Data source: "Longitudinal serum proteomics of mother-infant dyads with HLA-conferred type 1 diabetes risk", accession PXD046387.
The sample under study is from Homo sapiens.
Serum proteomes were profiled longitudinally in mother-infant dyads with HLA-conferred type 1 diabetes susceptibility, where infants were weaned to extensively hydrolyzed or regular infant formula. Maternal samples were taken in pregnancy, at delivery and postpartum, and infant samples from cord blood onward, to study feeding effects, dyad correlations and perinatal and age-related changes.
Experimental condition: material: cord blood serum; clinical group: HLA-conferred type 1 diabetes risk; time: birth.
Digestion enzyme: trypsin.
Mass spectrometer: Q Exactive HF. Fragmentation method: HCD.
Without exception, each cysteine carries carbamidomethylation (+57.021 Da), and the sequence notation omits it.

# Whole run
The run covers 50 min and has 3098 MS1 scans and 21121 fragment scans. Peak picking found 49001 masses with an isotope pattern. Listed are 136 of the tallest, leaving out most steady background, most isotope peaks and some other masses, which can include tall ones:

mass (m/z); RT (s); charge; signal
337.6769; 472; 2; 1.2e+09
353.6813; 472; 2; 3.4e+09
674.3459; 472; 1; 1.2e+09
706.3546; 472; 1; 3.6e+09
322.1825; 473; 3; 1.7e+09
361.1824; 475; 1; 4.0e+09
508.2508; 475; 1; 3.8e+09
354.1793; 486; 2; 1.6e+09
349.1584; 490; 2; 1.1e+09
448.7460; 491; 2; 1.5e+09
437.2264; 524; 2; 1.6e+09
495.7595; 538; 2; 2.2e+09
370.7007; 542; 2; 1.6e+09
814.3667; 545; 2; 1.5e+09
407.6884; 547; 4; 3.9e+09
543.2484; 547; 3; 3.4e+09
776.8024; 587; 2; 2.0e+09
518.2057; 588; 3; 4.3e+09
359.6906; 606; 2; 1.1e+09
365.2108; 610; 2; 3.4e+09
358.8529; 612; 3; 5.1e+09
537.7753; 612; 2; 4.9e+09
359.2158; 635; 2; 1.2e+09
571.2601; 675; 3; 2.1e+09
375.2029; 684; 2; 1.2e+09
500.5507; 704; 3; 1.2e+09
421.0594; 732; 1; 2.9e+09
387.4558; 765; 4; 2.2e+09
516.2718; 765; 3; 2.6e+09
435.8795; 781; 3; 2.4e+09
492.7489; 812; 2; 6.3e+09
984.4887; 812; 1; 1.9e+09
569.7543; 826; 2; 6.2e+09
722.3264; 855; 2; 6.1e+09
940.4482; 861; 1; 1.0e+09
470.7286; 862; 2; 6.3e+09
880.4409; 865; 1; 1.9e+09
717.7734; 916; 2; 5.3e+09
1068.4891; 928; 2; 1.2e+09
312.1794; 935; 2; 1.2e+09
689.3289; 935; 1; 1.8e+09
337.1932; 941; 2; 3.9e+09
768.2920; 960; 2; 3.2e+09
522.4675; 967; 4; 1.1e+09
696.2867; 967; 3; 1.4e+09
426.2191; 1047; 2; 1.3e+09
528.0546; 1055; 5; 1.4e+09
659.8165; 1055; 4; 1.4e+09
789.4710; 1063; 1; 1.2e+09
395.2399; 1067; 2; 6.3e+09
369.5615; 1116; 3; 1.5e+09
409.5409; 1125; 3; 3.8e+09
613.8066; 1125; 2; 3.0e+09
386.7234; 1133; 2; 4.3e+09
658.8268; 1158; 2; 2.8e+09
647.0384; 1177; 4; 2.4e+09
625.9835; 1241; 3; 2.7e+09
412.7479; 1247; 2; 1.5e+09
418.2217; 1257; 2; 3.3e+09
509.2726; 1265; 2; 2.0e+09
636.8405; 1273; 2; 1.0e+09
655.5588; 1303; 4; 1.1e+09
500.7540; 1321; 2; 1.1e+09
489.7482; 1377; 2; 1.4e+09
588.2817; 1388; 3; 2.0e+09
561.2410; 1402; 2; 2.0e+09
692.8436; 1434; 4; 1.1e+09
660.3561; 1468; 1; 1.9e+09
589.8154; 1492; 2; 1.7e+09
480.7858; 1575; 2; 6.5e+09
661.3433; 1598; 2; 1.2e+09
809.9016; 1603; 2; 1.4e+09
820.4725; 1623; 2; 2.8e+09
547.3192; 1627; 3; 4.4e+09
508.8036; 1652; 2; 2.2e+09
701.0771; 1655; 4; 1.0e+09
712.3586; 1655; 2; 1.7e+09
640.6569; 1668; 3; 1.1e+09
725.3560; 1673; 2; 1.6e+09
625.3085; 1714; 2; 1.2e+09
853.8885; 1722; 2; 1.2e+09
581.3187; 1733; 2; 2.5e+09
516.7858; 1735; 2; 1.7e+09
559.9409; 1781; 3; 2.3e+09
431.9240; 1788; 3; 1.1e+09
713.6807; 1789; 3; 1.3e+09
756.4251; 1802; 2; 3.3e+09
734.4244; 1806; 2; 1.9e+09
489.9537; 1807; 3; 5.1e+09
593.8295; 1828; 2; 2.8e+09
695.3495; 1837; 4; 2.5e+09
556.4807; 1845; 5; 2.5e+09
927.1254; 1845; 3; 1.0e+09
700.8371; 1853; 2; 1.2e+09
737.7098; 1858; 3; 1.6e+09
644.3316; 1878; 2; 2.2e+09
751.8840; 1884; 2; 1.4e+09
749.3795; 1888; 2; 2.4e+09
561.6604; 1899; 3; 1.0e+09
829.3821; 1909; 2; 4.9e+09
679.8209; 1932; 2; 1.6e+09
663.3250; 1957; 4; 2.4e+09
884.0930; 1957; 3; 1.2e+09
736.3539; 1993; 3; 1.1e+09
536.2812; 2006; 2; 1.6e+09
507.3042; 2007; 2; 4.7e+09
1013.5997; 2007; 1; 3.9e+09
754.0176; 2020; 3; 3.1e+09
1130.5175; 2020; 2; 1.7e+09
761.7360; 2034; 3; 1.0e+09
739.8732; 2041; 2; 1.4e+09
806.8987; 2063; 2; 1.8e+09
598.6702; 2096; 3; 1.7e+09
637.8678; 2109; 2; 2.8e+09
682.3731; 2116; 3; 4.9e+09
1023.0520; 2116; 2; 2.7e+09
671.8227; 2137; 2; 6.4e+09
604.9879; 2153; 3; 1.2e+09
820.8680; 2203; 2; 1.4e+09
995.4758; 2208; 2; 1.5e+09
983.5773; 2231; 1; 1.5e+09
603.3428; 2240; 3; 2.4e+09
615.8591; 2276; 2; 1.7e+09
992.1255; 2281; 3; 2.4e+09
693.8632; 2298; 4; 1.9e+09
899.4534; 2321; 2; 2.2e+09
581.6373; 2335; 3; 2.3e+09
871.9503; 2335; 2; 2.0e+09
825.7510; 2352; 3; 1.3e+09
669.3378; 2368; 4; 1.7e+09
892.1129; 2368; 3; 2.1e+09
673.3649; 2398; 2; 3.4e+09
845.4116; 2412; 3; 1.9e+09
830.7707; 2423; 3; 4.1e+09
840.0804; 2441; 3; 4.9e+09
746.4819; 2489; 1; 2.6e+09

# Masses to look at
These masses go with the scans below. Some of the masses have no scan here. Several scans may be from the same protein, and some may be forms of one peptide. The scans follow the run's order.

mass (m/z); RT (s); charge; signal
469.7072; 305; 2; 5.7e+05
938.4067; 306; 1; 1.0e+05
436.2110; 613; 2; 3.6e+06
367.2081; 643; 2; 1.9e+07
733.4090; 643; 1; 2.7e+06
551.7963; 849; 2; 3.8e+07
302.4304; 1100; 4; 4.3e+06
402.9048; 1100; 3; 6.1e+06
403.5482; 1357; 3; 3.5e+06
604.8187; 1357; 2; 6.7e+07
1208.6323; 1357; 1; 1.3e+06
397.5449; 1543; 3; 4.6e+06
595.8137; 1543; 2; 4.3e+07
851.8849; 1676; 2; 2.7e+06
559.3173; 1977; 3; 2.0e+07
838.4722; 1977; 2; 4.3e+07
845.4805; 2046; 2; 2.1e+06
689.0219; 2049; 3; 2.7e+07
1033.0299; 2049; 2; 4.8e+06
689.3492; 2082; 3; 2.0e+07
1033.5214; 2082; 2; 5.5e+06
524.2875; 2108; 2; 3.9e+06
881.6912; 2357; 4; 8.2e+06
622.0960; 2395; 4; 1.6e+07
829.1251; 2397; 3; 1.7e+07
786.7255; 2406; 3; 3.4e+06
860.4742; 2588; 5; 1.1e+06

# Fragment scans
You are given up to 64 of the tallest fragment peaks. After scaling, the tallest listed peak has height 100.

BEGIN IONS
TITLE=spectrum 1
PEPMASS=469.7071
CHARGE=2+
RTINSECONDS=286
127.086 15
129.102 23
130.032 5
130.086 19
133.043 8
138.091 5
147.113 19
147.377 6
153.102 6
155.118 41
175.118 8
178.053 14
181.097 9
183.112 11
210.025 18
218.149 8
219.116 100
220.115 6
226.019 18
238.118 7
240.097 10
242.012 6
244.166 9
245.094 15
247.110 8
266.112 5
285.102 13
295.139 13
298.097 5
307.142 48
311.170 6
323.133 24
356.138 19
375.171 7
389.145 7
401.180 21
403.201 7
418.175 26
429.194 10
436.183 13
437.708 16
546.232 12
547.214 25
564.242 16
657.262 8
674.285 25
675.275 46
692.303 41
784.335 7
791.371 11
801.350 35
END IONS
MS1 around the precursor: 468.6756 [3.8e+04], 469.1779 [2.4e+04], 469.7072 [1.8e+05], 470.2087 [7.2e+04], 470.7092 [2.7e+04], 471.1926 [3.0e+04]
What it could be:
1. M(ox)VQQECK, probability 0.99
Protein: Afamin (AFM, P43652)
What each peak is:
y1 147.113
y2 307.142
y3 436.183
y4 564.242
y5 692.303
y6 791.371
b2 247.110
b3 375.171
y1-H2O 129.102
y1-NH3 130.086
y3-H2O 418.175
y4-H2O 546.232
y4-NH3 547.214
y5-H2O 674.285
y5-NH3 675.275
b2-CH4SO 183.112
b3-CH4SO 311.170
a2 219.116
prec-CH4SO 2+ 437.708
imm. C(cam) 133.043

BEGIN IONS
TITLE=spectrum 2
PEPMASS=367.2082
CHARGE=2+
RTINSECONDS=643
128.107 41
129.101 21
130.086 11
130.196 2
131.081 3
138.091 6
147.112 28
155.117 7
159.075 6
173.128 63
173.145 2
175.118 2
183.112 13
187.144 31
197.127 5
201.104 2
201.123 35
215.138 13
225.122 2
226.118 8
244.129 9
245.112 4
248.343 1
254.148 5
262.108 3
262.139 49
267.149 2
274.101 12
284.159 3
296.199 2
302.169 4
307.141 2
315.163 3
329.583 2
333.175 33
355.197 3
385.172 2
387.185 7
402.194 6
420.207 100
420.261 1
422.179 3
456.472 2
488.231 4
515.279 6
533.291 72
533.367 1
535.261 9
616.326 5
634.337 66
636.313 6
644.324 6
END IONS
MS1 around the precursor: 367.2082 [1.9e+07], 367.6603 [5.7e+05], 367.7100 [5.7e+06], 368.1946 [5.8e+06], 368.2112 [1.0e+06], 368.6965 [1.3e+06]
What it could be:
1. VTISADK, probability 0.99
Protein: Immunoglobulin heavy variable 5-10-1 (IGHV5-10-1, A0A0J9YXX1) (or a close relative)
What each peak is:
y1 147.112
y2 262.139
y3 333.175
y4 420.207
y5 533.291
y5 2+ 267.149
y6 634.337
b2 201.123
y1-H2O 129.101
y1-NH3 130.086
y2-H2O 244.129
y2-NH3 245.112
y3-H2O 315.163
y4-H2O 402.194
y5-H2O 515.279
y6-H2O 616.326
b2-H2O 183.112
b3-H2O 296.199
a2 173.128
SA-CO internal 131.081
SA internal 159.075
TI-CO internal 187.144
TI-H2O internal 197.127
TI internal 215.138
SAD internal 274.101
TIS-H2O internal 284.159
TIS internal 302.169
ISAD internal 387.185

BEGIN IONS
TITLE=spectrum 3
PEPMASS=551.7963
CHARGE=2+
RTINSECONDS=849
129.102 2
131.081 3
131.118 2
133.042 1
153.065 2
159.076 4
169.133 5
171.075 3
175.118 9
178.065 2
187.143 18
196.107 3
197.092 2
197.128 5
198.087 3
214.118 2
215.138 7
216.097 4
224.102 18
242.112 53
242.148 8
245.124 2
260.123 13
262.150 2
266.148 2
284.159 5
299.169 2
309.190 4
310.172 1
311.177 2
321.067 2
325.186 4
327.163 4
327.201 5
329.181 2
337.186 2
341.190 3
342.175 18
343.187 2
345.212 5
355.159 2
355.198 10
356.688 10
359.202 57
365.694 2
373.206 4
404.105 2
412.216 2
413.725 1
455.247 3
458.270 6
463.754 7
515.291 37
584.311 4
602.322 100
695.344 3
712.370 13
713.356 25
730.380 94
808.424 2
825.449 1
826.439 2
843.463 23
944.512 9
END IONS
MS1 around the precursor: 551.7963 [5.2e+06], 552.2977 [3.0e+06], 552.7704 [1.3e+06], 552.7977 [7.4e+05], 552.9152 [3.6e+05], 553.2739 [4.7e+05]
What it could be:
1. ASTLQSGVPSR, probability 0.99
Protein: Immunoglobulin kappa variable 1-27 (IGKV1-27, A0A075B6S5) (or a close relative)
What each peak is:
y1 175.118
y2 262.150
y3 359.202
y4 458.270
y5 515.291
y6 602.322
y7 730.380
y7 2+ 365.694
y8 843.463
y9 944.512
b2 159.076
b3 260.123
b4 373.206
y2-NH3 245.124
y3-H2O 341.190
y3-NH3 342.175
y6-H2O 584.311
y7-H2O 712.370
y7-NH3 713.356
y7-H2O 2+ 356.688
y8-H2O 825.449
y8-NH3 826.439
y8-NH3 2+ 413.725
y9-H2O 2+ 463.754
b3-H2O 242.112
b4-H2O 355.198
a2 131.081
a4 345.212
VP-CO internal 169.133
TL-CO internal 187.143
VP internal 197.128
QS-H2O internal 198.087
TL internal 215.138
QS internal 216.097
LQ internal 242.148
VPS-H2O internal 266.148
VPS internal 284.159
LQS internal 329.181

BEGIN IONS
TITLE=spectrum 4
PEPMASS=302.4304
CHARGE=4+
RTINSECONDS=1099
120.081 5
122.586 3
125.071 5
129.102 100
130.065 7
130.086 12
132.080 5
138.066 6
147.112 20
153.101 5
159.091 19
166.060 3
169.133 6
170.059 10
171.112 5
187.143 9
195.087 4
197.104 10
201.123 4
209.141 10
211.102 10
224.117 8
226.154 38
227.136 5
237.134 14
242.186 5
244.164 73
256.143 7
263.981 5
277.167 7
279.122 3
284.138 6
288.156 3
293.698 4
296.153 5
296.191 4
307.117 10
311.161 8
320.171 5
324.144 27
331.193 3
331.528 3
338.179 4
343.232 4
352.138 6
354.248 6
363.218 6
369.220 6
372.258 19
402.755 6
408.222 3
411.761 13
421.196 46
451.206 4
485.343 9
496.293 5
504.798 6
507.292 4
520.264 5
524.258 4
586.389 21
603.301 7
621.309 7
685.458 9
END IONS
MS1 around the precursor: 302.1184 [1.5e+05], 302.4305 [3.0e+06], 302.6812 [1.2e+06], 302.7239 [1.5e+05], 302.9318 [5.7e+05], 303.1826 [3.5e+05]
What it could be:
1. TPWHVTIKPK, probability 0.99
Protein: Complement C2 (C2, P06681)
What each peak is:
y1 147.112
y2 244.164
y2 2+ 122.586
y3 372.258
y4 485.343
y5 586.389
y5 2+ 293.698
y6 685.458
y6 2+ 343.232
y7 2+ 411.761
y8 2+ 504.798
y9 3+ 369.220
y9 4+ 277.167
b5 621.309
b5 2+ 311.161
y1-H2O 129.102
y1-NH3 130.086
y2-H2O 226.154
y2-NH3 227.136
y3-H2O 354.248
y7-H2O 2+ 402.755
b5-H2O 603.301
a2 171.112
HVT-H2O internal 320.171
HVT internal 338.179
PWH internal 421.196
PWHV internal 520.264
WHVT internal 524.258
imm. W 159.091

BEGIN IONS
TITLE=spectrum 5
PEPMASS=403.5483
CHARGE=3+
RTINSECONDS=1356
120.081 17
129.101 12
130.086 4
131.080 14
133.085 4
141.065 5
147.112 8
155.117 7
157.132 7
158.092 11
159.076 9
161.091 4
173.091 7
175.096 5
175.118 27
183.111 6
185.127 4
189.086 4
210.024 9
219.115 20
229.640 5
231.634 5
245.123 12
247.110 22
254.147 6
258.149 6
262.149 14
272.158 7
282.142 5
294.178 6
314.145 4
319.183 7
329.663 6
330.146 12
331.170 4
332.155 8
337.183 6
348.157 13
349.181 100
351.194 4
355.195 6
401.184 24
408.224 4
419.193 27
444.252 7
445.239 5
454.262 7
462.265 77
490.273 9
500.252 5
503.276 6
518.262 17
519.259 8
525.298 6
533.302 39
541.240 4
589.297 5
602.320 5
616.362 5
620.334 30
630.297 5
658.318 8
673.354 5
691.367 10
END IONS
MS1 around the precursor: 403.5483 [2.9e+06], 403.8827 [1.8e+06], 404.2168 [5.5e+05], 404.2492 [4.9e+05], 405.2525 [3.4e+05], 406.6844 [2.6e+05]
What it could be:
1. M(ox)VTAVASALSSR, probability 0.99
Protein: Hemoglobin subunit gamma-1 (HBG1, P69891) (or a close relative)
What each peak is:
y1 175.118
y2 262.149
y3 349.181
y3 2+ 175.096
y4 462.265
y4 2+ 231.634
y5 533.302
y6 620.334
y7 691.367
b2 247.110
b3 348.157
b4 419.193
b5 518.262
b6 589.297
y1-NH3 158.092
y2-NH3 245.123
y3-H2O 331.170
y3-NH3 332.155
y4-H2O 444.252
y4-NH3 445.239
y5-H2O 2+ 258.149
y6-H2O 602.320
y7-H2O 673.354
y7-H2O 2+ 337.183
b2-CH4SO 183.111
b3-H2O 330.146
b4-CH4SO 355.195
b4-H2O 401.184
b5-CH4SO 454.262
b5-H2O 500.252
b6-CH4SO 525.298
b7-H2O 658.318
a2 219.115
AS-CO internal 131.080
AS-H2O internal 141.065
AL-CO internal 157.132
AS internal 159.076
TA internal 173.091
AL internal 185.127
VTA-H2O internal 254.147
VTA internal 272.158

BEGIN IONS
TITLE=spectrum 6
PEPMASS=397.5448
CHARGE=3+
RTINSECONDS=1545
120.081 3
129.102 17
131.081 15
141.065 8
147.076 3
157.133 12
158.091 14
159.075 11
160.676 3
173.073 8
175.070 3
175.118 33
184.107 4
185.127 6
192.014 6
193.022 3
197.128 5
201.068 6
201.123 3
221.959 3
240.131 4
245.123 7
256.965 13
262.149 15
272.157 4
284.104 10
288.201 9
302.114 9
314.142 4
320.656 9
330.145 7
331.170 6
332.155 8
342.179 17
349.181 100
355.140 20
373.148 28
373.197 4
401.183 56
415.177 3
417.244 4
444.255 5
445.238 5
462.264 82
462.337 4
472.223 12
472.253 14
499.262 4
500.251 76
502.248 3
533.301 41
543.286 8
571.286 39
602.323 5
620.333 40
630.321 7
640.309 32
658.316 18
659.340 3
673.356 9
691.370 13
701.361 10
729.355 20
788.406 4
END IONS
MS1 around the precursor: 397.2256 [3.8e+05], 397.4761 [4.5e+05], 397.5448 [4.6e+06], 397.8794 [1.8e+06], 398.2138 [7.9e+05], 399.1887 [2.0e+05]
Relative to scan 5, the neutral mass is about 18.01 Da lighter. Shared peaks include scan 5's y1, y2, y3, y4, y5, y6 and y7. Moved by the same mass: scan 5's b3 to 330.145, b4 to 401.183, b5 to 500.251, b6 to 571.286.
What it could be:
1. M(ox)VT(-h2o)AVASALSSR, probability 0.85
Protein: Hemoglobin subunit gamma-1 (HBG1, P69891) (or a close relative)
What each peak is:
y1 175.118
y2 262.149
y3 349.181
y4 462.264
y5 533.301
y6 620.333
y7 691.370
b3 330.145
b4 401.183
b5 500.251
b6 571.286
b7 658.316
b8 729.355
y1-NH3 158.091
y2-NH3 245.123
y3-H2O 331.170
y3-NH3 332.155
y4-H2O 444.255
y4-NH3 445.238
y6-H2O 602.323
y7-H2O 673.356
b7-H2O 640.309
a5 472.253
a7 630.321
a8 701.361
AS-CO internal 131.081
AS-H2O internal 141.065
SS-CO internal 147.076
AL-CO internal 157.133
AS internal 159.075
SS internal 175.070
AL internal 185.127
LS internal 201.123
SAL internal 272.157

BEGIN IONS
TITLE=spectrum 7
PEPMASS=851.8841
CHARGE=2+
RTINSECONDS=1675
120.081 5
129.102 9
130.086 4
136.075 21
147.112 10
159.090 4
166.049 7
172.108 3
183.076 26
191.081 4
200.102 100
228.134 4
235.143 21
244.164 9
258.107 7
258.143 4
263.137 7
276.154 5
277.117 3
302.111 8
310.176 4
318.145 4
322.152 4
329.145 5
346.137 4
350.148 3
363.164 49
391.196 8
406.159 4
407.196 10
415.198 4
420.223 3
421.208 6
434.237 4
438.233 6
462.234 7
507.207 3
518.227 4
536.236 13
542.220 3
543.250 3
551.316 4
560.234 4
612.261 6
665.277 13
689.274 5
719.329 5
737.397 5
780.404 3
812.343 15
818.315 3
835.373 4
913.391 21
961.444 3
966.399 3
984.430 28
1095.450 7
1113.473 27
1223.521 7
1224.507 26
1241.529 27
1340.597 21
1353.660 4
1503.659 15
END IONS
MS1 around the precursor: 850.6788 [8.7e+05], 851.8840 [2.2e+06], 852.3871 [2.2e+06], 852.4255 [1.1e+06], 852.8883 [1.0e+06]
What it could be:
1. AQYVQEATFEEMEK, probability 0.99
Protein: Afamin (AFM, P43652)
What each peak is:
y1 147.112
y2 276.154
y3 407.196
y4 536.236
y5 665.277
y6 812.343
y7 913.391
y8 984.430
y9 1113.473
y10 1241.529
y11 1340.597
y12 1503.659
b2 200.102
b3 363.164
b4 462.234
b6 719.329
y1-H2O 129.102
y1-NH3 130.086
y2-H2O 258.143
y4-H2O 518.227
y10-H2O 1223.521
y10-NH3 1224.507
y10-H2O 2+ 612.261
b2-NH3 183.076
b3-NH3 346.137
a2 172.108
a4 434.237
VQ internal 228.134
YV-CO internal 235.143
QE internal 258.107
YV internal 263.137
FE internal 277.117
QEA internal 329.145
QYV internal 391.196
FEE internal 406.159
TFEE internal 507.207
imm. F 120.081
imm. Y 136.075

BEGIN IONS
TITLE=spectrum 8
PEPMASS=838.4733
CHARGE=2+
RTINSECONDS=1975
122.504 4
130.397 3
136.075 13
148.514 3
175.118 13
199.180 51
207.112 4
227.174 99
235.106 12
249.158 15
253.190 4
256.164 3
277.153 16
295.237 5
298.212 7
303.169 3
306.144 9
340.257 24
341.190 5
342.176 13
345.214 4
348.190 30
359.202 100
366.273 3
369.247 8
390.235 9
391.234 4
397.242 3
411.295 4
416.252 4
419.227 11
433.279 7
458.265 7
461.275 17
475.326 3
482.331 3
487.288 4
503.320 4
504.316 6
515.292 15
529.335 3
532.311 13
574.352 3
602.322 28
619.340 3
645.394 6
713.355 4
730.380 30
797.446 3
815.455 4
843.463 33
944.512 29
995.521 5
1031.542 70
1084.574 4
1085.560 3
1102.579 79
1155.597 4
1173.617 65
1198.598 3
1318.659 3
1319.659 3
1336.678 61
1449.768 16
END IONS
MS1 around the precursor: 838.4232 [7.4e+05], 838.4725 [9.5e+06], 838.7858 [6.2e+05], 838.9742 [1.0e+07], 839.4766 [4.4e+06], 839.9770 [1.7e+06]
Relative to scan 3, this peptide measures about 573.35 Da heavier. The peaks in common include that scan's y1, y3, y4, y5, y6, y7, y8 and y9.
What it could be:
1. LLIYAASTLQSGVPSR, probability 0.99
Protein: Immunoglobulin kappa variable 1-27 (IGKV1-27, A0A075B6S5) (or a close relative)
What each peak is:
y1 175.118
y3 359.202
y4 458.265
y5 515.292
y6 602.322
y7 730.380
y8 843.463
y9 944.512
y10 1031.542
y11 1102.579
y12 1173.617
y13 1336.678
y14 1449.768
b2 227.174
b3 340.257
b4 503.320
b5 574.352
b6 645.394
y3-H2O 341.190
y3-NH3 342.176
y7-NH3 713.355
y11-H2O 1084.574
y11-NH3 1085.560
y12-H2O 1155.597
y13-H2O 1318.659
y13-NH3 1319.659
b8-H2O 815.455
a2 199.180
a4 475.326
YA-CO internal 207.112
YA internal 235.106
IY-CO internal 249.158
IY internal 277.153
YAA internal 306.144
IYA internal 348.190
LIY internal 390.235
IYAA internal 419.227
LIYA internal 461.275
imm. Y 136.075

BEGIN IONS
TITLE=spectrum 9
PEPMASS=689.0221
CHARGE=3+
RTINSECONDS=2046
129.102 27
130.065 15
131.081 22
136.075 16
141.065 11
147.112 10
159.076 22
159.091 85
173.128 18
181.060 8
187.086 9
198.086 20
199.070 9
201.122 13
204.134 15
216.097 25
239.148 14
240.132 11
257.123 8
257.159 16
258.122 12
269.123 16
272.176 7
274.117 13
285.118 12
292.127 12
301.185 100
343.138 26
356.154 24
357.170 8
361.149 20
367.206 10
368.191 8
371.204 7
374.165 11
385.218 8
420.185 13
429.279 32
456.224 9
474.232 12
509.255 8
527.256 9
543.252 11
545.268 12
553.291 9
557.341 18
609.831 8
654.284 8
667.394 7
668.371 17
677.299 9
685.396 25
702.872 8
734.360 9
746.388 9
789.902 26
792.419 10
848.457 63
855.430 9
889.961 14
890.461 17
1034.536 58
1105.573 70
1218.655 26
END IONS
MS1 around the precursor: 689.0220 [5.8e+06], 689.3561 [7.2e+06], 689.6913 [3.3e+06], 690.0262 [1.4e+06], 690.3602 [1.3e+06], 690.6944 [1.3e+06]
What it could be:
1. ASQSISSWLAWYQQKPGK, probability 0.99
Protein: Immunoglobulin kappa variable 1-5 (IGKV1-5, P01602)
What each peak is:
y1 147.112
y2 204.134
y3 301.185
y4 429.279
y5 557.341
y6 685.396
y7 848.457
y8 1034.536
y9 1105.573
y9 2+ 553.291
y10 1218.655
y10 2+ 609.831
y11 2+ 702.872
y12 2+ 746.388
y13 2+ 789.902
y15 2+ 889.961
b2 159.076
b4 374.165
y1-H2O 129.102
y6-NH3 668.371
y8-NH3 2+ 509.255
b2-H2O 141.065
b3-H2O 269.123
b4-H2O 356.154
a2 131.081
SI-CO internal 173.128
SQ-H2O internal 198.086
SI internal 201.122
SQ internal 216.097
QQ internal 257.123
QK internal 257.159
AW internal 258.122
SW internal 274.117
YQ internal 292.127
SSW-H2O internal 343.138
SSW internal 361.149
WLA internal 371.204
QQK internal 385.218
YQQ internal 420.185
ISSW internal 474.232
imm. Y 136.075
imm. W 159.091
y15 2+ isotope 890.461

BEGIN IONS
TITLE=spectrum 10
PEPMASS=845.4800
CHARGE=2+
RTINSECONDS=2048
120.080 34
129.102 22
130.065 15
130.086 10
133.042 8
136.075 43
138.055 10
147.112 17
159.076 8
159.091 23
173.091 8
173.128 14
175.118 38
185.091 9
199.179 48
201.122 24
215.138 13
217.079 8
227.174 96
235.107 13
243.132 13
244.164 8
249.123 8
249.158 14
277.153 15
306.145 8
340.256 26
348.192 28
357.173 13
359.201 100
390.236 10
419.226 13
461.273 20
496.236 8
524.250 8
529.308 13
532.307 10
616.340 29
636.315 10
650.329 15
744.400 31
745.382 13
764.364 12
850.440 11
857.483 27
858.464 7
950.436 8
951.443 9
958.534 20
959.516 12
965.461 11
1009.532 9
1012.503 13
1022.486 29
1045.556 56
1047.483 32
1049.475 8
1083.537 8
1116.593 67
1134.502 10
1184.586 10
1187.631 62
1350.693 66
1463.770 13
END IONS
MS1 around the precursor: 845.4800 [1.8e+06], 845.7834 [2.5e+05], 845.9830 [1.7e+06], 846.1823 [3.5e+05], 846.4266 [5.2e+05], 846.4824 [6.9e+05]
What it could be: no confident match

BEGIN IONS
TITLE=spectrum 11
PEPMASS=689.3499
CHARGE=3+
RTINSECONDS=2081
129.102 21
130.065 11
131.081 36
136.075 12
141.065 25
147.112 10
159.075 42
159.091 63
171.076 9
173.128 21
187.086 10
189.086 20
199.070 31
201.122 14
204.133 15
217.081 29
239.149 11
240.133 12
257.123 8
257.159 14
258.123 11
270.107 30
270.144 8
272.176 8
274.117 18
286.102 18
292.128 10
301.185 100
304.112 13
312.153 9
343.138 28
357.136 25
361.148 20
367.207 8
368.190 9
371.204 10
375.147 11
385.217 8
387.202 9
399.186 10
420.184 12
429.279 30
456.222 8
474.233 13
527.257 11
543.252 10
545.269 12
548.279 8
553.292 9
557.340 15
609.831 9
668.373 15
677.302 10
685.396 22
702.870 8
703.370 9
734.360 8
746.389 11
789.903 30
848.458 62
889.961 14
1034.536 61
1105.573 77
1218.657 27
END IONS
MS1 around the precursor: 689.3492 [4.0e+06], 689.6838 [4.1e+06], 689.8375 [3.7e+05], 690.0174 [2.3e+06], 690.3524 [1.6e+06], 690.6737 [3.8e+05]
Compared with scan 9, the neutral mass is about 0.98 Da heavier. Shared peaks include scan 9's y9, y9 2+, y10, y10 2+, y11 2+, y12 2+, y13 2+ and y15 2+. Shifted by that mass: that scan's b4 to 375.147.
What it could be:
1. ASQ(deam)SISSWLAWYQQKPGK, probability 0.99
Protein: Immunoglobulin kappa variable 1-5 (IGKV1-5, P01602)
What each peak is:
y1 147.112
y2 204.133
y3 301.185
y4 429.279
y5 557.340
y6 685.396
y7 848.458
y8 1034.536
y9 1105.573
y9 2+ 553.292
y10 1218.657
y10 2+ 609.831
y11 2+ 702.870
y12 2+ 746.389
y13 2+ 789.903
y15 2+ 889.961
b2 159.075
b4 375.147
y1-H2O 129.102
y6-NH3 668.373
b2-H2O 141.065
b3-H2O 270.107
b4-H2O 357.136
a2 131.081
SI-CO internal 173.128
SQ(deam)-CO internal 189.086
SQ(deam)-H2O internal 199.070
SI internal 201.122
SQ(deam) internal 217.081
QQ internal 257.123
QK internal 257.159
AW internal 258.123
SW internal 274.117
SQ(deam)S-H2O internal 286.102
YQ internal 292.128
SQ(deam)S internal 304.112
SSW-H2O internal 343.138
SSW internal 361.148
WLA internal 371.204
QQK internal 385.217
SWL internal 387.202
YQQ internal 420.184
ISSW internal 474.233
YQQK internal 548.279
imm. Y 136.075
imm. W 159.091
y11 2+ isotope 703.370

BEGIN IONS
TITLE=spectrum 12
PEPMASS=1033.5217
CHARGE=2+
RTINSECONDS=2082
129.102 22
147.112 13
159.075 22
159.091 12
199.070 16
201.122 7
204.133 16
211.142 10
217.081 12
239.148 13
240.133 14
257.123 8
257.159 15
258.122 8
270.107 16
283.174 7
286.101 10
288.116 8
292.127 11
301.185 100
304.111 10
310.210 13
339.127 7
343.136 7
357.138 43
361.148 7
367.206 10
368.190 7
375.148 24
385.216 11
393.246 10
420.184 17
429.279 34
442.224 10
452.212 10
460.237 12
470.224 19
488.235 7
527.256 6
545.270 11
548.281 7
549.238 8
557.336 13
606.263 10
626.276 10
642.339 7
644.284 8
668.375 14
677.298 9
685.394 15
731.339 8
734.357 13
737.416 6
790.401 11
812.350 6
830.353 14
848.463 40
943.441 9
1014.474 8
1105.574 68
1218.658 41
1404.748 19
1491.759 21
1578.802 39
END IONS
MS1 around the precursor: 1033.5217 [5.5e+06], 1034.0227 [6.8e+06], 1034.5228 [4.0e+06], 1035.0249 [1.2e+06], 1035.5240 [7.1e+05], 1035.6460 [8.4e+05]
Same neutral mass as scan 11, at another charge and at about the same time. The peaks in common include scan 11's y2, y3, y4, y5, y6, y7, y9 and y10.
What it could be:
1. ASQ(deam)SISSWLAWYQQKPGK, probability 0.99
Protein: Immunoglobulin kappa variable 1-5 (IGKV1-5, P01602)
What each peak is:
y1 147.112
y2 204.133
y3 301.185
y4 429.279
y5 557.336
y6 685.394
y7 848.463
y9 1105.574
y10 1218.658
y11 1404.748
y12 1491.759
y13 1578.802
b2 159.075
b3 288.116
b4 375.148
b5 488.235
y1-H2O 129.102
y3-H2O 283.174
y6-NH3 668.375
b3-H2O 270.107
b4-H2O 357.138
b5-H2O 470.224
b7-H2O 644.284
b8-H2O 830.353
b9-H2O 943.441
b10-H2O 1014.474
a5 460.237
SQ(deam)-H2O internal 199.070
SI internal 201.122
SQ(deam) internal 217.081
QQ internal 257.123
QK internal 257.159
AW internal 258.122
SQ(deam)S-H2O internal 286.101
YQ internal 292.127
SQ(deam)S internal 304.111
SSW-H2O internal 343.136
SSW internal 361.148
QQK internal 385.216
YQQ internal 420.184
YQQK internal 548.281
WYQQ internal 606.263
imm. W 159.091

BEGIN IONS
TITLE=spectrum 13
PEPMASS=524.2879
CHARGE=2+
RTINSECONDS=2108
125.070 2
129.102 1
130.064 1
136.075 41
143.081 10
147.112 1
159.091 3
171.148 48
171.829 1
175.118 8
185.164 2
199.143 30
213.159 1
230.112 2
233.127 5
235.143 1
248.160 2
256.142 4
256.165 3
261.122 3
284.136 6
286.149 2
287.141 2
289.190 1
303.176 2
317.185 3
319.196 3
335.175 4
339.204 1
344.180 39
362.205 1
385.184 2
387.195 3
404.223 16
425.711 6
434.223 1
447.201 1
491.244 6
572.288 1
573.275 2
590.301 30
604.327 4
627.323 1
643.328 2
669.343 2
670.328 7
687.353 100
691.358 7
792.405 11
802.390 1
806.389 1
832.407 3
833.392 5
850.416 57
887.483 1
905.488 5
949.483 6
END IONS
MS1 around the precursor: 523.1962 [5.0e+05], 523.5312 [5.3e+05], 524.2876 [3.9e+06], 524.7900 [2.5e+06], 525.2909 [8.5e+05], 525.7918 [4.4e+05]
What it could be:
1. (carb)-VLTSLGDATK, probability 0.40
Protein: Hemoglobin subunit gamma-1 (HBG1, P69891) (or a close relative), if the peptide is right
What each peak is:
y1 147.112
y2 248.160
y3 319.196
y4 434.223
y5 491.244
y6 604.327
y7 691.358
y8 792.405
y9 905.488
b1 143.081
b2 256.165
y1-H2O 129.102
y9-H2O 887.483
b3-H2O 339.204

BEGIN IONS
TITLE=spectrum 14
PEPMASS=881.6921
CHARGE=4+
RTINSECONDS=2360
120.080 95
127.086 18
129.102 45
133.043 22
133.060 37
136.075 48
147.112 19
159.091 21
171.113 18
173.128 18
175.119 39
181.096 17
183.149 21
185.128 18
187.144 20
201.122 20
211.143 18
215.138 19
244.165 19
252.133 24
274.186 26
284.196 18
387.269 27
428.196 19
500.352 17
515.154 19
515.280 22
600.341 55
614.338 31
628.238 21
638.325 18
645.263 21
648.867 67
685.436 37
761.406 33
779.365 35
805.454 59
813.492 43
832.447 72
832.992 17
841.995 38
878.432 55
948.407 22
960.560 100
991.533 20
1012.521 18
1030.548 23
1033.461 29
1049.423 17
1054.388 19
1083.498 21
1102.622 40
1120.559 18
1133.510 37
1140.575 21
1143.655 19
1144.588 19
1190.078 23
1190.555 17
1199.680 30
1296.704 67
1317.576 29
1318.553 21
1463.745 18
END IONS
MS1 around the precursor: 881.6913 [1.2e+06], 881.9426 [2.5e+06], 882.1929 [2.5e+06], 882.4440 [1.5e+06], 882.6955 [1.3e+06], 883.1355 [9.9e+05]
What it could be:
1. RNPFVFAPTLLTVAVHFEEVAKSCCEEQNK picked at isotope +3, probability 0.60
Protein: Afamin (AFM, P43652), if the peptide is right
What each peak is:
y1 147.112
y8 1054.388
b5 614.338
b6 761.406
b7 832.447
b9 1030.548
y1-H2O 129.102
b15-NH3 2+ 805.454
imm. F 120.080
imm. C(cam) 133.043

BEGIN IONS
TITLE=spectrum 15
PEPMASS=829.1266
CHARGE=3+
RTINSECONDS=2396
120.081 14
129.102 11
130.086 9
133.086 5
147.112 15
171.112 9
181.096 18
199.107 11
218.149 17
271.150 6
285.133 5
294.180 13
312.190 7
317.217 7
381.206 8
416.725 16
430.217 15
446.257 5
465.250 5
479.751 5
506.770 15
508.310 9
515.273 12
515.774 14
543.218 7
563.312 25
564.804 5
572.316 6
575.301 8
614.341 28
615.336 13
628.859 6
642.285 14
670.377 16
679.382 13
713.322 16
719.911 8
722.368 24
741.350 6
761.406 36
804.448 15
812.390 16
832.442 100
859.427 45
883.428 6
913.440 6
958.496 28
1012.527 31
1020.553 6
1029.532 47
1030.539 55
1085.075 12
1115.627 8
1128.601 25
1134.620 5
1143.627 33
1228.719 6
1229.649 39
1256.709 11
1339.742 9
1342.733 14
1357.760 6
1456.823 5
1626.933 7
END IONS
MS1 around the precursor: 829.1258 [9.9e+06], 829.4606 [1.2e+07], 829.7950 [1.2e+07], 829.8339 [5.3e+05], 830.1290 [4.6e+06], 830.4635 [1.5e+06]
What it could be:
1. RNPFVFAPTLLTVAVHFEEVAK, probability 0.99
Protein: Afamin (AFM, P43652)
What each peak is:
y1 147.112
y2 218.149
y3 317.217
y4 446.257
y5 575.301
y6 722.368
y7 859.427
y7 2+ 430.217
y8 958.496
y8 2+ 479.751
y9 1029.532
y10 1128.601
y10 2+ 564.804
y11 1229.649
y12 1342.733
b2 271.150
b4 515.273
b5 614.341
b6 761.406
b6 2+ 381.206
b7 832.442
b7 2+ 416.725
b8 2+ 465.250
b9 1030.539
b9 2+ 515.774
b10 1143.627
b10 2+ 572.316
b11 1256.709
b11 2+ 628.859
b12 1357.760
b12 2+ 679.382
b13 1456.823
b15 1626.933
b18 2+ 1020.553
b19 2+ 1085.075
y1-H2O 129.102
y1-NH3 130.086
b9-H2O 1012.527
b9-H2O 2+ 506.770
b10-H2O 2+ 563.312
b12-H2O 1339.742
b12-H2O 2+ 670.377
b13-H2O 2+ 719.911
a7 804.448
a10 1115.627
a11 1228.719
VA internal 171.112
PT-H2O internal 181.096
PT internal 199.107
HF internal 285.133
PTL-H2O internal 294.180
PTL internal 312.190
HFEE internal 543.218
imm. F 120.081

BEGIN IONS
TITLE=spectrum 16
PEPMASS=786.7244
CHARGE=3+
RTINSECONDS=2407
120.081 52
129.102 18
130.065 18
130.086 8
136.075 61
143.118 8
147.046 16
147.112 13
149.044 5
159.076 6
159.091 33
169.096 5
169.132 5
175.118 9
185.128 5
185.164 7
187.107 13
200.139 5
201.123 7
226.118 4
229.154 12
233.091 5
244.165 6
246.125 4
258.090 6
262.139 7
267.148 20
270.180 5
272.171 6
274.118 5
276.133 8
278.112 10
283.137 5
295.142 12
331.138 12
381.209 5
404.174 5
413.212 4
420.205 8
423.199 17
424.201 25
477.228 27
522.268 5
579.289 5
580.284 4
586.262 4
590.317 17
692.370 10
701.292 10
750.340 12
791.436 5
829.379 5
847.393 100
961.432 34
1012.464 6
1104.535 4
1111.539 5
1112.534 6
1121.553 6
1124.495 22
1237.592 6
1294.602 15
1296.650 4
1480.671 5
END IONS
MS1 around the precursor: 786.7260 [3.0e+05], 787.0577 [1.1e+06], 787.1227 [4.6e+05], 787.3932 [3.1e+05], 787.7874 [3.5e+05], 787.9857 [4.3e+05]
What it could be:
1. FFQVGLVSWGLYNPCLGSADK, probability 0.99
Protein: Complement C2 (C2, P06681)
What each peak is:
y1 147.112
y2 262.139
y4 420.205
y5 477.228
y6 590.317
y7 750.340
y8 847.393
y8 2+ 424.201
y9 961.432
y10 1124.495
y11 1237.592
y12 1294.602
y13 1480.671
b2 295.142
b3 423.199
b4 522.268
b5 579.289
b6 692.370
b7 791.436
y1-H2O 129.102
y1-NH3 130.086
y8-H2O 829.379
b10-NH3 1104.535
a2 267.148
SA internal 159.076
VS-H2O internal 169.096
VS internal 187.107
PC internal 258.090
VGL internal 270.180
SW internal 274.118
FQ internal 276.133
YN internal 278.112
SWG internal 331.138
PCLGSA internal 586.262
imm. F 120.081
imm. Y 136.075
imm. W 159.091

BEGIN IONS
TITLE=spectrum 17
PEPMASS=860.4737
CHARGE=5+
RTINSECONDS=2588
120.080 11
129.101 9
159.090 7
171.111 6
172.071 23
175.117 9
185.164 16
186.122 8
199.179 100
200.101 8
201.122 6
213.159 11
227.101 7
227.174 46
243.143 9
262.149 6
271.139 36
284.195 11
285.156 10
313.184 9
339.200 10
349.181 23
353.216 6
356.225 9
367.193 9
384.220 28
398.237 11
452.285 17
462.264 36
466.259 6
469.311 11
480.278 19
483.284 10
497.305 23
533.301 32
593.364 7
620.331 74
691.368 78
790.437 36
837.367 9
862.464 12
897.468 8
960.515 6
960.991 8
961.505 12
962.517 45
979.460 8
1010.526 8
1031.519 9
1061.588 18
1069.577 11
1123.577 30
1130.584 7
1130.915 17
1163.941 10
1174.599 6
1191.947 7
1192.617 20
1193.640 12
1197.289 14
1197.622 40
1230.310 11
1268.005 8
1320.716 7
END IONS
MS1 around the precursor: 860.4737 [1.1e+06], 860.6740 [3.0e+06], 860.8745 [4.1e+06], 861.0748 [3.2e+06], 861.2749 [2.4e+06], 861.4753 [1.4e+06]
Relative to scan 5, the neutral mass is about 3089.71 Da heavier. Recurring here: that scan's y1, y2, y3, y4, y5, y6 and y7.
What it could be:
1. LLGNVLVTVLAIHFGKEFTPEVQASWQKMVTAVASALSSR, probability 0.99
Protein: Hemoglobin subunit gamma-1 (HBG1, P69891) (or a close relative)
What each peak is:
y1 175.117
y2 262.149
y3 349.181
y4 462.264
y5 533.301
y6 620.331
y7 691.368
y8 790.437
y10 962.517
y11 1061.588
y12 1192.617
y13 1320.716
y18 2+ 960.991
y19 2+ 1010.526
y21 2+ 1123.577
y28 3+ 1031.519
y31 3+ 1130.584
y33 3+ 1197.289
y34 3+ 1230.310
y35 3+ 1268.005
b2 227.174
b3 284.195
b4 398.237
b5 497.305
b5-NH3 480.278
b6-NH3 593.364
a2 199.179
a5 469.311
LG internal 171.111
GN internal 172.071
VL-CO internal 185.164
GK internal 186.122
QA internal 200.101
VT internal 201.122
VL internal 213.159
PE internal 227.101
GNV internal 271.139
LGN internal 285.156
LGNV internal 384.220
imm. F 120.080
imm. W 159.090
y31 3+ isotope 1130.915
y33 3+ isotope 1197.622

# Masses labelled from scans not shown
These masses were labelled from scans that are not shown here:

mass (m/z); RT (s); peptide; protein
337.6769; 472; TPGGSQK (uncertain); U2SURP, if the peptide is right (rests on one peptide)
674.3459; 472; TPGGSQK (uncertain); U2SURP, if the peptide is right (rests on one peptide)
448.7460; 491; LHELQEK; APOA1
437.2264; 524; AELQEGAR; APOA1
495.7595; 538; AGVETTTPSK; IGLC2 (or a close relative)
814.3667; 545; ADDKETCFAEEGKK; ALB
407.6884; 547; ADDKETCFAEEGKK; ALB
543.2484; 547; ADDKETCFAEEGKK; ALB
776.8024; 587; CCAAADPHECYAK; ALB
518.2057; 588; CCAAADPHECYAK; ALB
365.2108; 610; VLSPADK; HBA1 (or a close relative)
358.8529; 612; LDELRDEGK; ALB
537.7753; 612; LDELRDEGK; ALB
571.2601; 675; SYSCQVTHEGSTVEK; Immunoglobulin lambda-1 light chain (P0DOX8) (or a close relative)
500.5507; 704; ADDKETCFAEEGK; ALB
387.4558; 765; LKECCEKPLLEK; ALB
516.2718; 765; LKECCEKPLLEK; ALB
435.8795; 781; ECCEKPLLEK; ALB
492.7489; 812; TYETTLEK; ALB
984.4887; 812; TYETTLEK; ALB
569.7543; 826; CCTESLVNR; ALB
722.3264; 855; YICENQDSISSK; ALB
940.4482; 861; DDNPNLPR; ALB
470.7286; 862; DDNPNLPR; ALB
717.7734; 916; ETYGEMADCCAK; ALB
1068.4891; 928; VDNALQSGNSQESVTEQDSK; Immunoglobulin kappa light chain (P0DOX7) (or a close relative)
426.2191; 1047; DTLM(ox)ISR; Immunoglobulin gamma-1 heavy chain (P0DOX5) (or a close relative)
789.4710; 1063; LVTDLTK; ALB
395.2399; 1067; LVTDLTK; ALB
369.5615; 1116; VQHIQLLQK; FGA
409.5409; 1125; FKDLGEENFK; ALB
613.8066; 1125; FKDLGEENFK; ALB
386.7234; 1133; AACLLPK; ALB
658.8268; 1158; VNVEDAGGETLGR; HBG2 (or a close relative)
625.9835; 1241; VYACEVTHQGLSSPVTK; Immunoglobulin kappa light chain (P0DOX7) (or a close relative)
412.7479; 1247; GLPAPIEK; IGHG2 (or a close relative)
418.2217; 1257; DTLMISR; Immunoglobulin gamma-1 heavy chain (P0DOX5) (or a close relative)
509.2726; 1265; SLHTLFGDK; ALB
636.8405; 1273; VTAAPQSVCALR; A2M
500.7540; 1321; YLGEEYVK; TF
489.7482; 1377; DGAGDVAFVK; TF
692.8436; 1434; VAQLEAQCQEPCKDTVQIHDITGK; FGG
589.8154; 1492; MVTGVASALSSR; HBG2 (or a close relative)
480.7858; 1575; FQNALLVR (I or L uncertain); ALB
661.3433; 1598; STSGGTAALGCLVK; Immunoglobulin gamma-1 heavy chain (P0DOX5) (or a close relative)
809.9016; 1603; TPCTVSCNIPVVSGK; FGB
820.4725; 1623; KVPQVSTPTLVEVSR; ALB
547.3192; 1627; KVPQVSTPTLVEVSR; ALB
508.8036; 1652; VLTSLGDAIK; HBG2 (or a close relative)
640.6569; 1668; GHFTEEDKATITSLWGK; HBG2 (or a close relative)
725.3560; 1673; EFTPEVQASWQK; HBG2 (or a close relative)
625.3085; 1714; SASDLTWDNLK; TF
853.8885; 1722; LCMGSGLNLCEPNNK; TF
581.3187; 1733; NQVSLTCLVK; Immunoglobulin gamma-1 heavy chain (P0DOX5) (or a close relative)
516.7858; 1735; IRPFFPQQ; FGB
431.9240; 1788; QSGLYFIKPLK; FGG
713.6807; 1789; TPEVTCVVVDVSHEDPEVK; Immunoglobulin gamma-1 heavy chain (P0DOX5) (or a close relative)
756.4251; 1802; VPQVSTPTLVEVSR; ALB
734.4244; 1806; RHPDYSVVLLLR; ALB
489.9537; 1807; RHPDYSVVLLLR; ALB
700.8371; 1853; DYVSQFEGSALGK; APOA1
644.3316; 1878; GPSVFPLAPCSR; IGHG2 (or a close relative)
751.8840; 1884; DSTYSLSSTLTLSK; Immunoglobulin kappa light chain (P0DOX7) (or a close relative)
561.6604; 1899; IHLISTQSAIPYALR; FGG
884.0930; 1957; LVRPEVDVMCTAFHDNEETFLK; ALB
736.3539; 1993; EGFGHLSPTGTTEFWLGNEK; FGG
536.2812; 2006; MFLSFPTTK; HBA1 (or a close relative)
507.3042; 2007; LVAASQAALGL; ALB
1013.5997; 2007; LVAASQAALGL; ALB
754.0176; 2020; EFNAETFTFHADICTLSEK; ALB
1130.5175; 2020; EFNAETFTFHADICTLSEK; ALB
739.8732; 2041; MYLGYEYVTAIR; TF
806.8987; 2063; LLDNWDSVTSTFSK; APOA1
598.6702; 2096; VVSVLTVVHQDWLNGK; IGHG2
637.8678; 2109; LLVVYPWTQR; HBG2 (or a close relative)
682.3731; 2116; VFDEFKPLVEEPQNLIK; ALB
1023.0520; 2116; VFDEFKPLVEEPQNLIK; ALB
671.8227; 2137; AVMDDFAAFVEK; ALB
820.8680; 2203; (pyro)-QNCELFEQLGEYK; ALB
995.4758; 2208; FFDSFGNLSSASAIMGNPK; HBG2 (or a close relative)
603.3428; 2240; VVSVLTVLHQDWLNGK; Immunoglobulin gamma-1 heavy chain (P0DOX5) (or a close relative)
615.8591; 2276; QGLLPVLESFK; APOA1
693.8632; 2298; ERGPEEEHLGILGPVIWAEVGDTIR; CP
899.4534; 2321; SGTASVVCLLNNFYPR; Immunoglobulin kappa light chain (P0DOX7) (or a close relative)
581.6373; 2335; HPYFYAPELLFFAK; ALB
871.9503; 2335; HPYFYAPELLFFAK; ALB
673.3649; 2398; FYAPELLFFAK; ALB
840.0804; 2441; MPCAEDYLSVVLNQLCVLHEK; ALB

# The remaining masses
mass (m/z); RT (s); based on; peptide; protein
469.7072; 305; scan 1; M(ox)VQQECK; AFM
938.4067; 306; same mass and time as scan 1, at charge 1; M(ox)VQQECK; AFM
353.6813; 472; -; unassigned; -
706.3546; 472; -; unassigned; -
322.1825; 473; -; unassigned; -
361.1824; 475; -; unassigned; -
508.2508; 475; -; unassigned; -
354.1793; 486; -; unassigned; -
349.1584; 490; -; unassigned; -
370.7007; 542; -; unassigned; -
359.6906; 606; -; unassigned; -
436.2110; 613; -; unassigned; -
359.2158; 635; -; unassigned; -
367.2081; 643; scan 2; VTISADK; IGHV5-10-1 (or a close relative)
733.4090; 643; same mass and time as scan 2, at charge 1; VTISADK; IGHV5-10-1 (or a close relative)
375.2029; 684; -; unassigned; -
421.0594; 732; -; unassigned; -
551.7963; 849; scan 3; ASTLQSGVPSR; IGKV1-27 (or a close relative)
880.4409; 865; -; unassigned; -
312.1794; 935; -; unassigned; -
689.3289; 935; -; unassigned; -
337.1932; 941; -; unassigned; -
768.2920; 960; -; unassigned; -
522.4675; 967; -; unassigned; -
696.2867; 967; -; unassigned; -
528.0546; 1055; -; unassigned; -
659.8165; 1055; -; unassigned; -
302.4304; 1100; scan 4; TPWHVTIKPK; C2
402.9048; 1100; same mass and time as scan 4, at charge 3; TPWHVTIKPK; C2
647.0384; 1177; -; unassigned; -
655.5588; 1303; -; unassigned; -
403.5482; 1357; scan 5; M(ox)VTAVASALSSR; HBG1 (or a close relative)
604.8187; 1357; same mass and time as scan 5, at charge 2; M(ox)VTAVASALSSR; HBG1 (or a close relative)
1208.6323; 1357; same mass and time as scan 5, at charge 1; M(ox)VTAVASALSSR; HBG1 (or a close relative)
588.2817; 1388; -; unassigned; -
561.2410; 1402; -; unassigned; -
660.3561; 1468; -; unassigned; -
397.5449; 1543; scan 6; M(ox)VT(-h2o)AVASALSSR; HBG1 (or a close relative)
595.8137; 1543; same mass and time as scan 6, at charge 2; M(ox)VT(-h2o)AVASALSSR; HBG1 (or a close relative)
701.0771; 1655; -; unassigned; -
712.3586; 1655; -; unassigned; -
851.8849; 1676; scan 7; AQYVQEATFEEMEK; AFM
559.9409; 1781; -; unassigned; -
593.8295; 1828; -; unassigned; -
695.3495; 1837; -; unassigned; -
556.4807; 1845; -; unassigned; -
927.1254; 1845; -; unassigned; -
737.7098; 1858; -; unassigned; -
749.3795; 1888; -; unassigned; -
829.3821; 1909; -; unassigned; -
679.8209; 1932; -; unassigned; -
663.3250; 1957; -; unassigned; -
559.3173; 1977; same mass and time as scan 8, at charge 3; LLIYAASTLQSGVPSR; IGKV1-27 (or a close relative)
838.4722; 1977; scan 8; LLIYAASTLQSGVPSR; IGKV1-27 (or a close relative)
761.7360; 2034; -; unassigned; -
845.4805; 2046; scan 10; unassigned; -
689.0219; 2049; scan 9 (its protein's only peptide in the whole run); ASQSISSWLAWYQQKPGK; IGKV1-5 (rests on one peptide)
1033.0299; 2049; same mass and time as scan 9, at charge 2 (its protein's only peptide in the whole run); ASQSISSWLAWYQQKPGK; IGKV1-5 (rests on one peptide)
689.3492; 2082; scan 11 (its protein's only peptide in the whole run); ASQ(deam)SISSWLAWYQQKPGK; IGKV1-5 (rests on one peptide)
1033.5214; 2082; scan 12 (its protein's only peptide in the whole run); ASQ(deam)SISSWLAWYQQKPGK; IGKV1-5 (rests on one peptide)
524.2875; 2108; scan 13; (carb)-VLTSLGDATK (only a guess); HBG1 (or a close relative), if the peptide is right
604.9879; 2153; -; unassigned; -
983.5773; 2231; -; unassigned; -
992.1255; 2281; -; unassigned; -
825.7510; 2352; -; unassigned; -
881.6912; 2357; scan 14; RNPFVFAPTLLTVAVHFEEVAKSCCEEQNK picked at isotope +3 (uncertain); AFM, if the peptide is right
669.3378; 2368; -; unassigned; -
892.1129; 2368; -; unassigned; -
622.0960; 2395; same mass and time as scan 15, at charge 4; RNPFVFAPTLLTVAVHFEEVAK; AFM
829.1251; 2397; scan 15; RNPFVFAPTLLTVAVHFEEVAK; AFM
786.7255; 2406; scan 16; FFQVGLVSWGLYNPCLGSADK; C2
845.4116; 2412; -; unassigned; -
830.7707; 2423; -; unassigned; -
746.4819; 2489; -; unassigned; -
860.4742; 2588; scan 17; LLGNVLVTVLAIHFGKEFTPEVQASWQKMVTAVASALSSR; HBG1 (or a close relative)

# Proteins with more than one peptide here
- Scans 1, 7 and 15: 3 peptides of Afamin (AFM, P43652). These scans cover residues 52-65, 169-190 and 411-417 of its 599 residues. Scan 14 may belong here too.
- Scans 3 and 8: 2 peptides of Immunoglobulin kappa variable 1-27 (IGKV1-27, A0A075B6S5). These scans cover residues 68-83 of its 117 residues. Each could also come from a close relative.
- Scans 4 and 16: 2 peptides of Complement C2 (C2, P06681). These scans cover residues 478-487 and 691-711 of its 752 residues.
- Scans 5, 6 and 17: 2 peptides of Hemoglobin subunit gamma-1 (HBG1, P69891). These scans cover residues 106-145 of its 147 residues. Scan 13 may belong here too.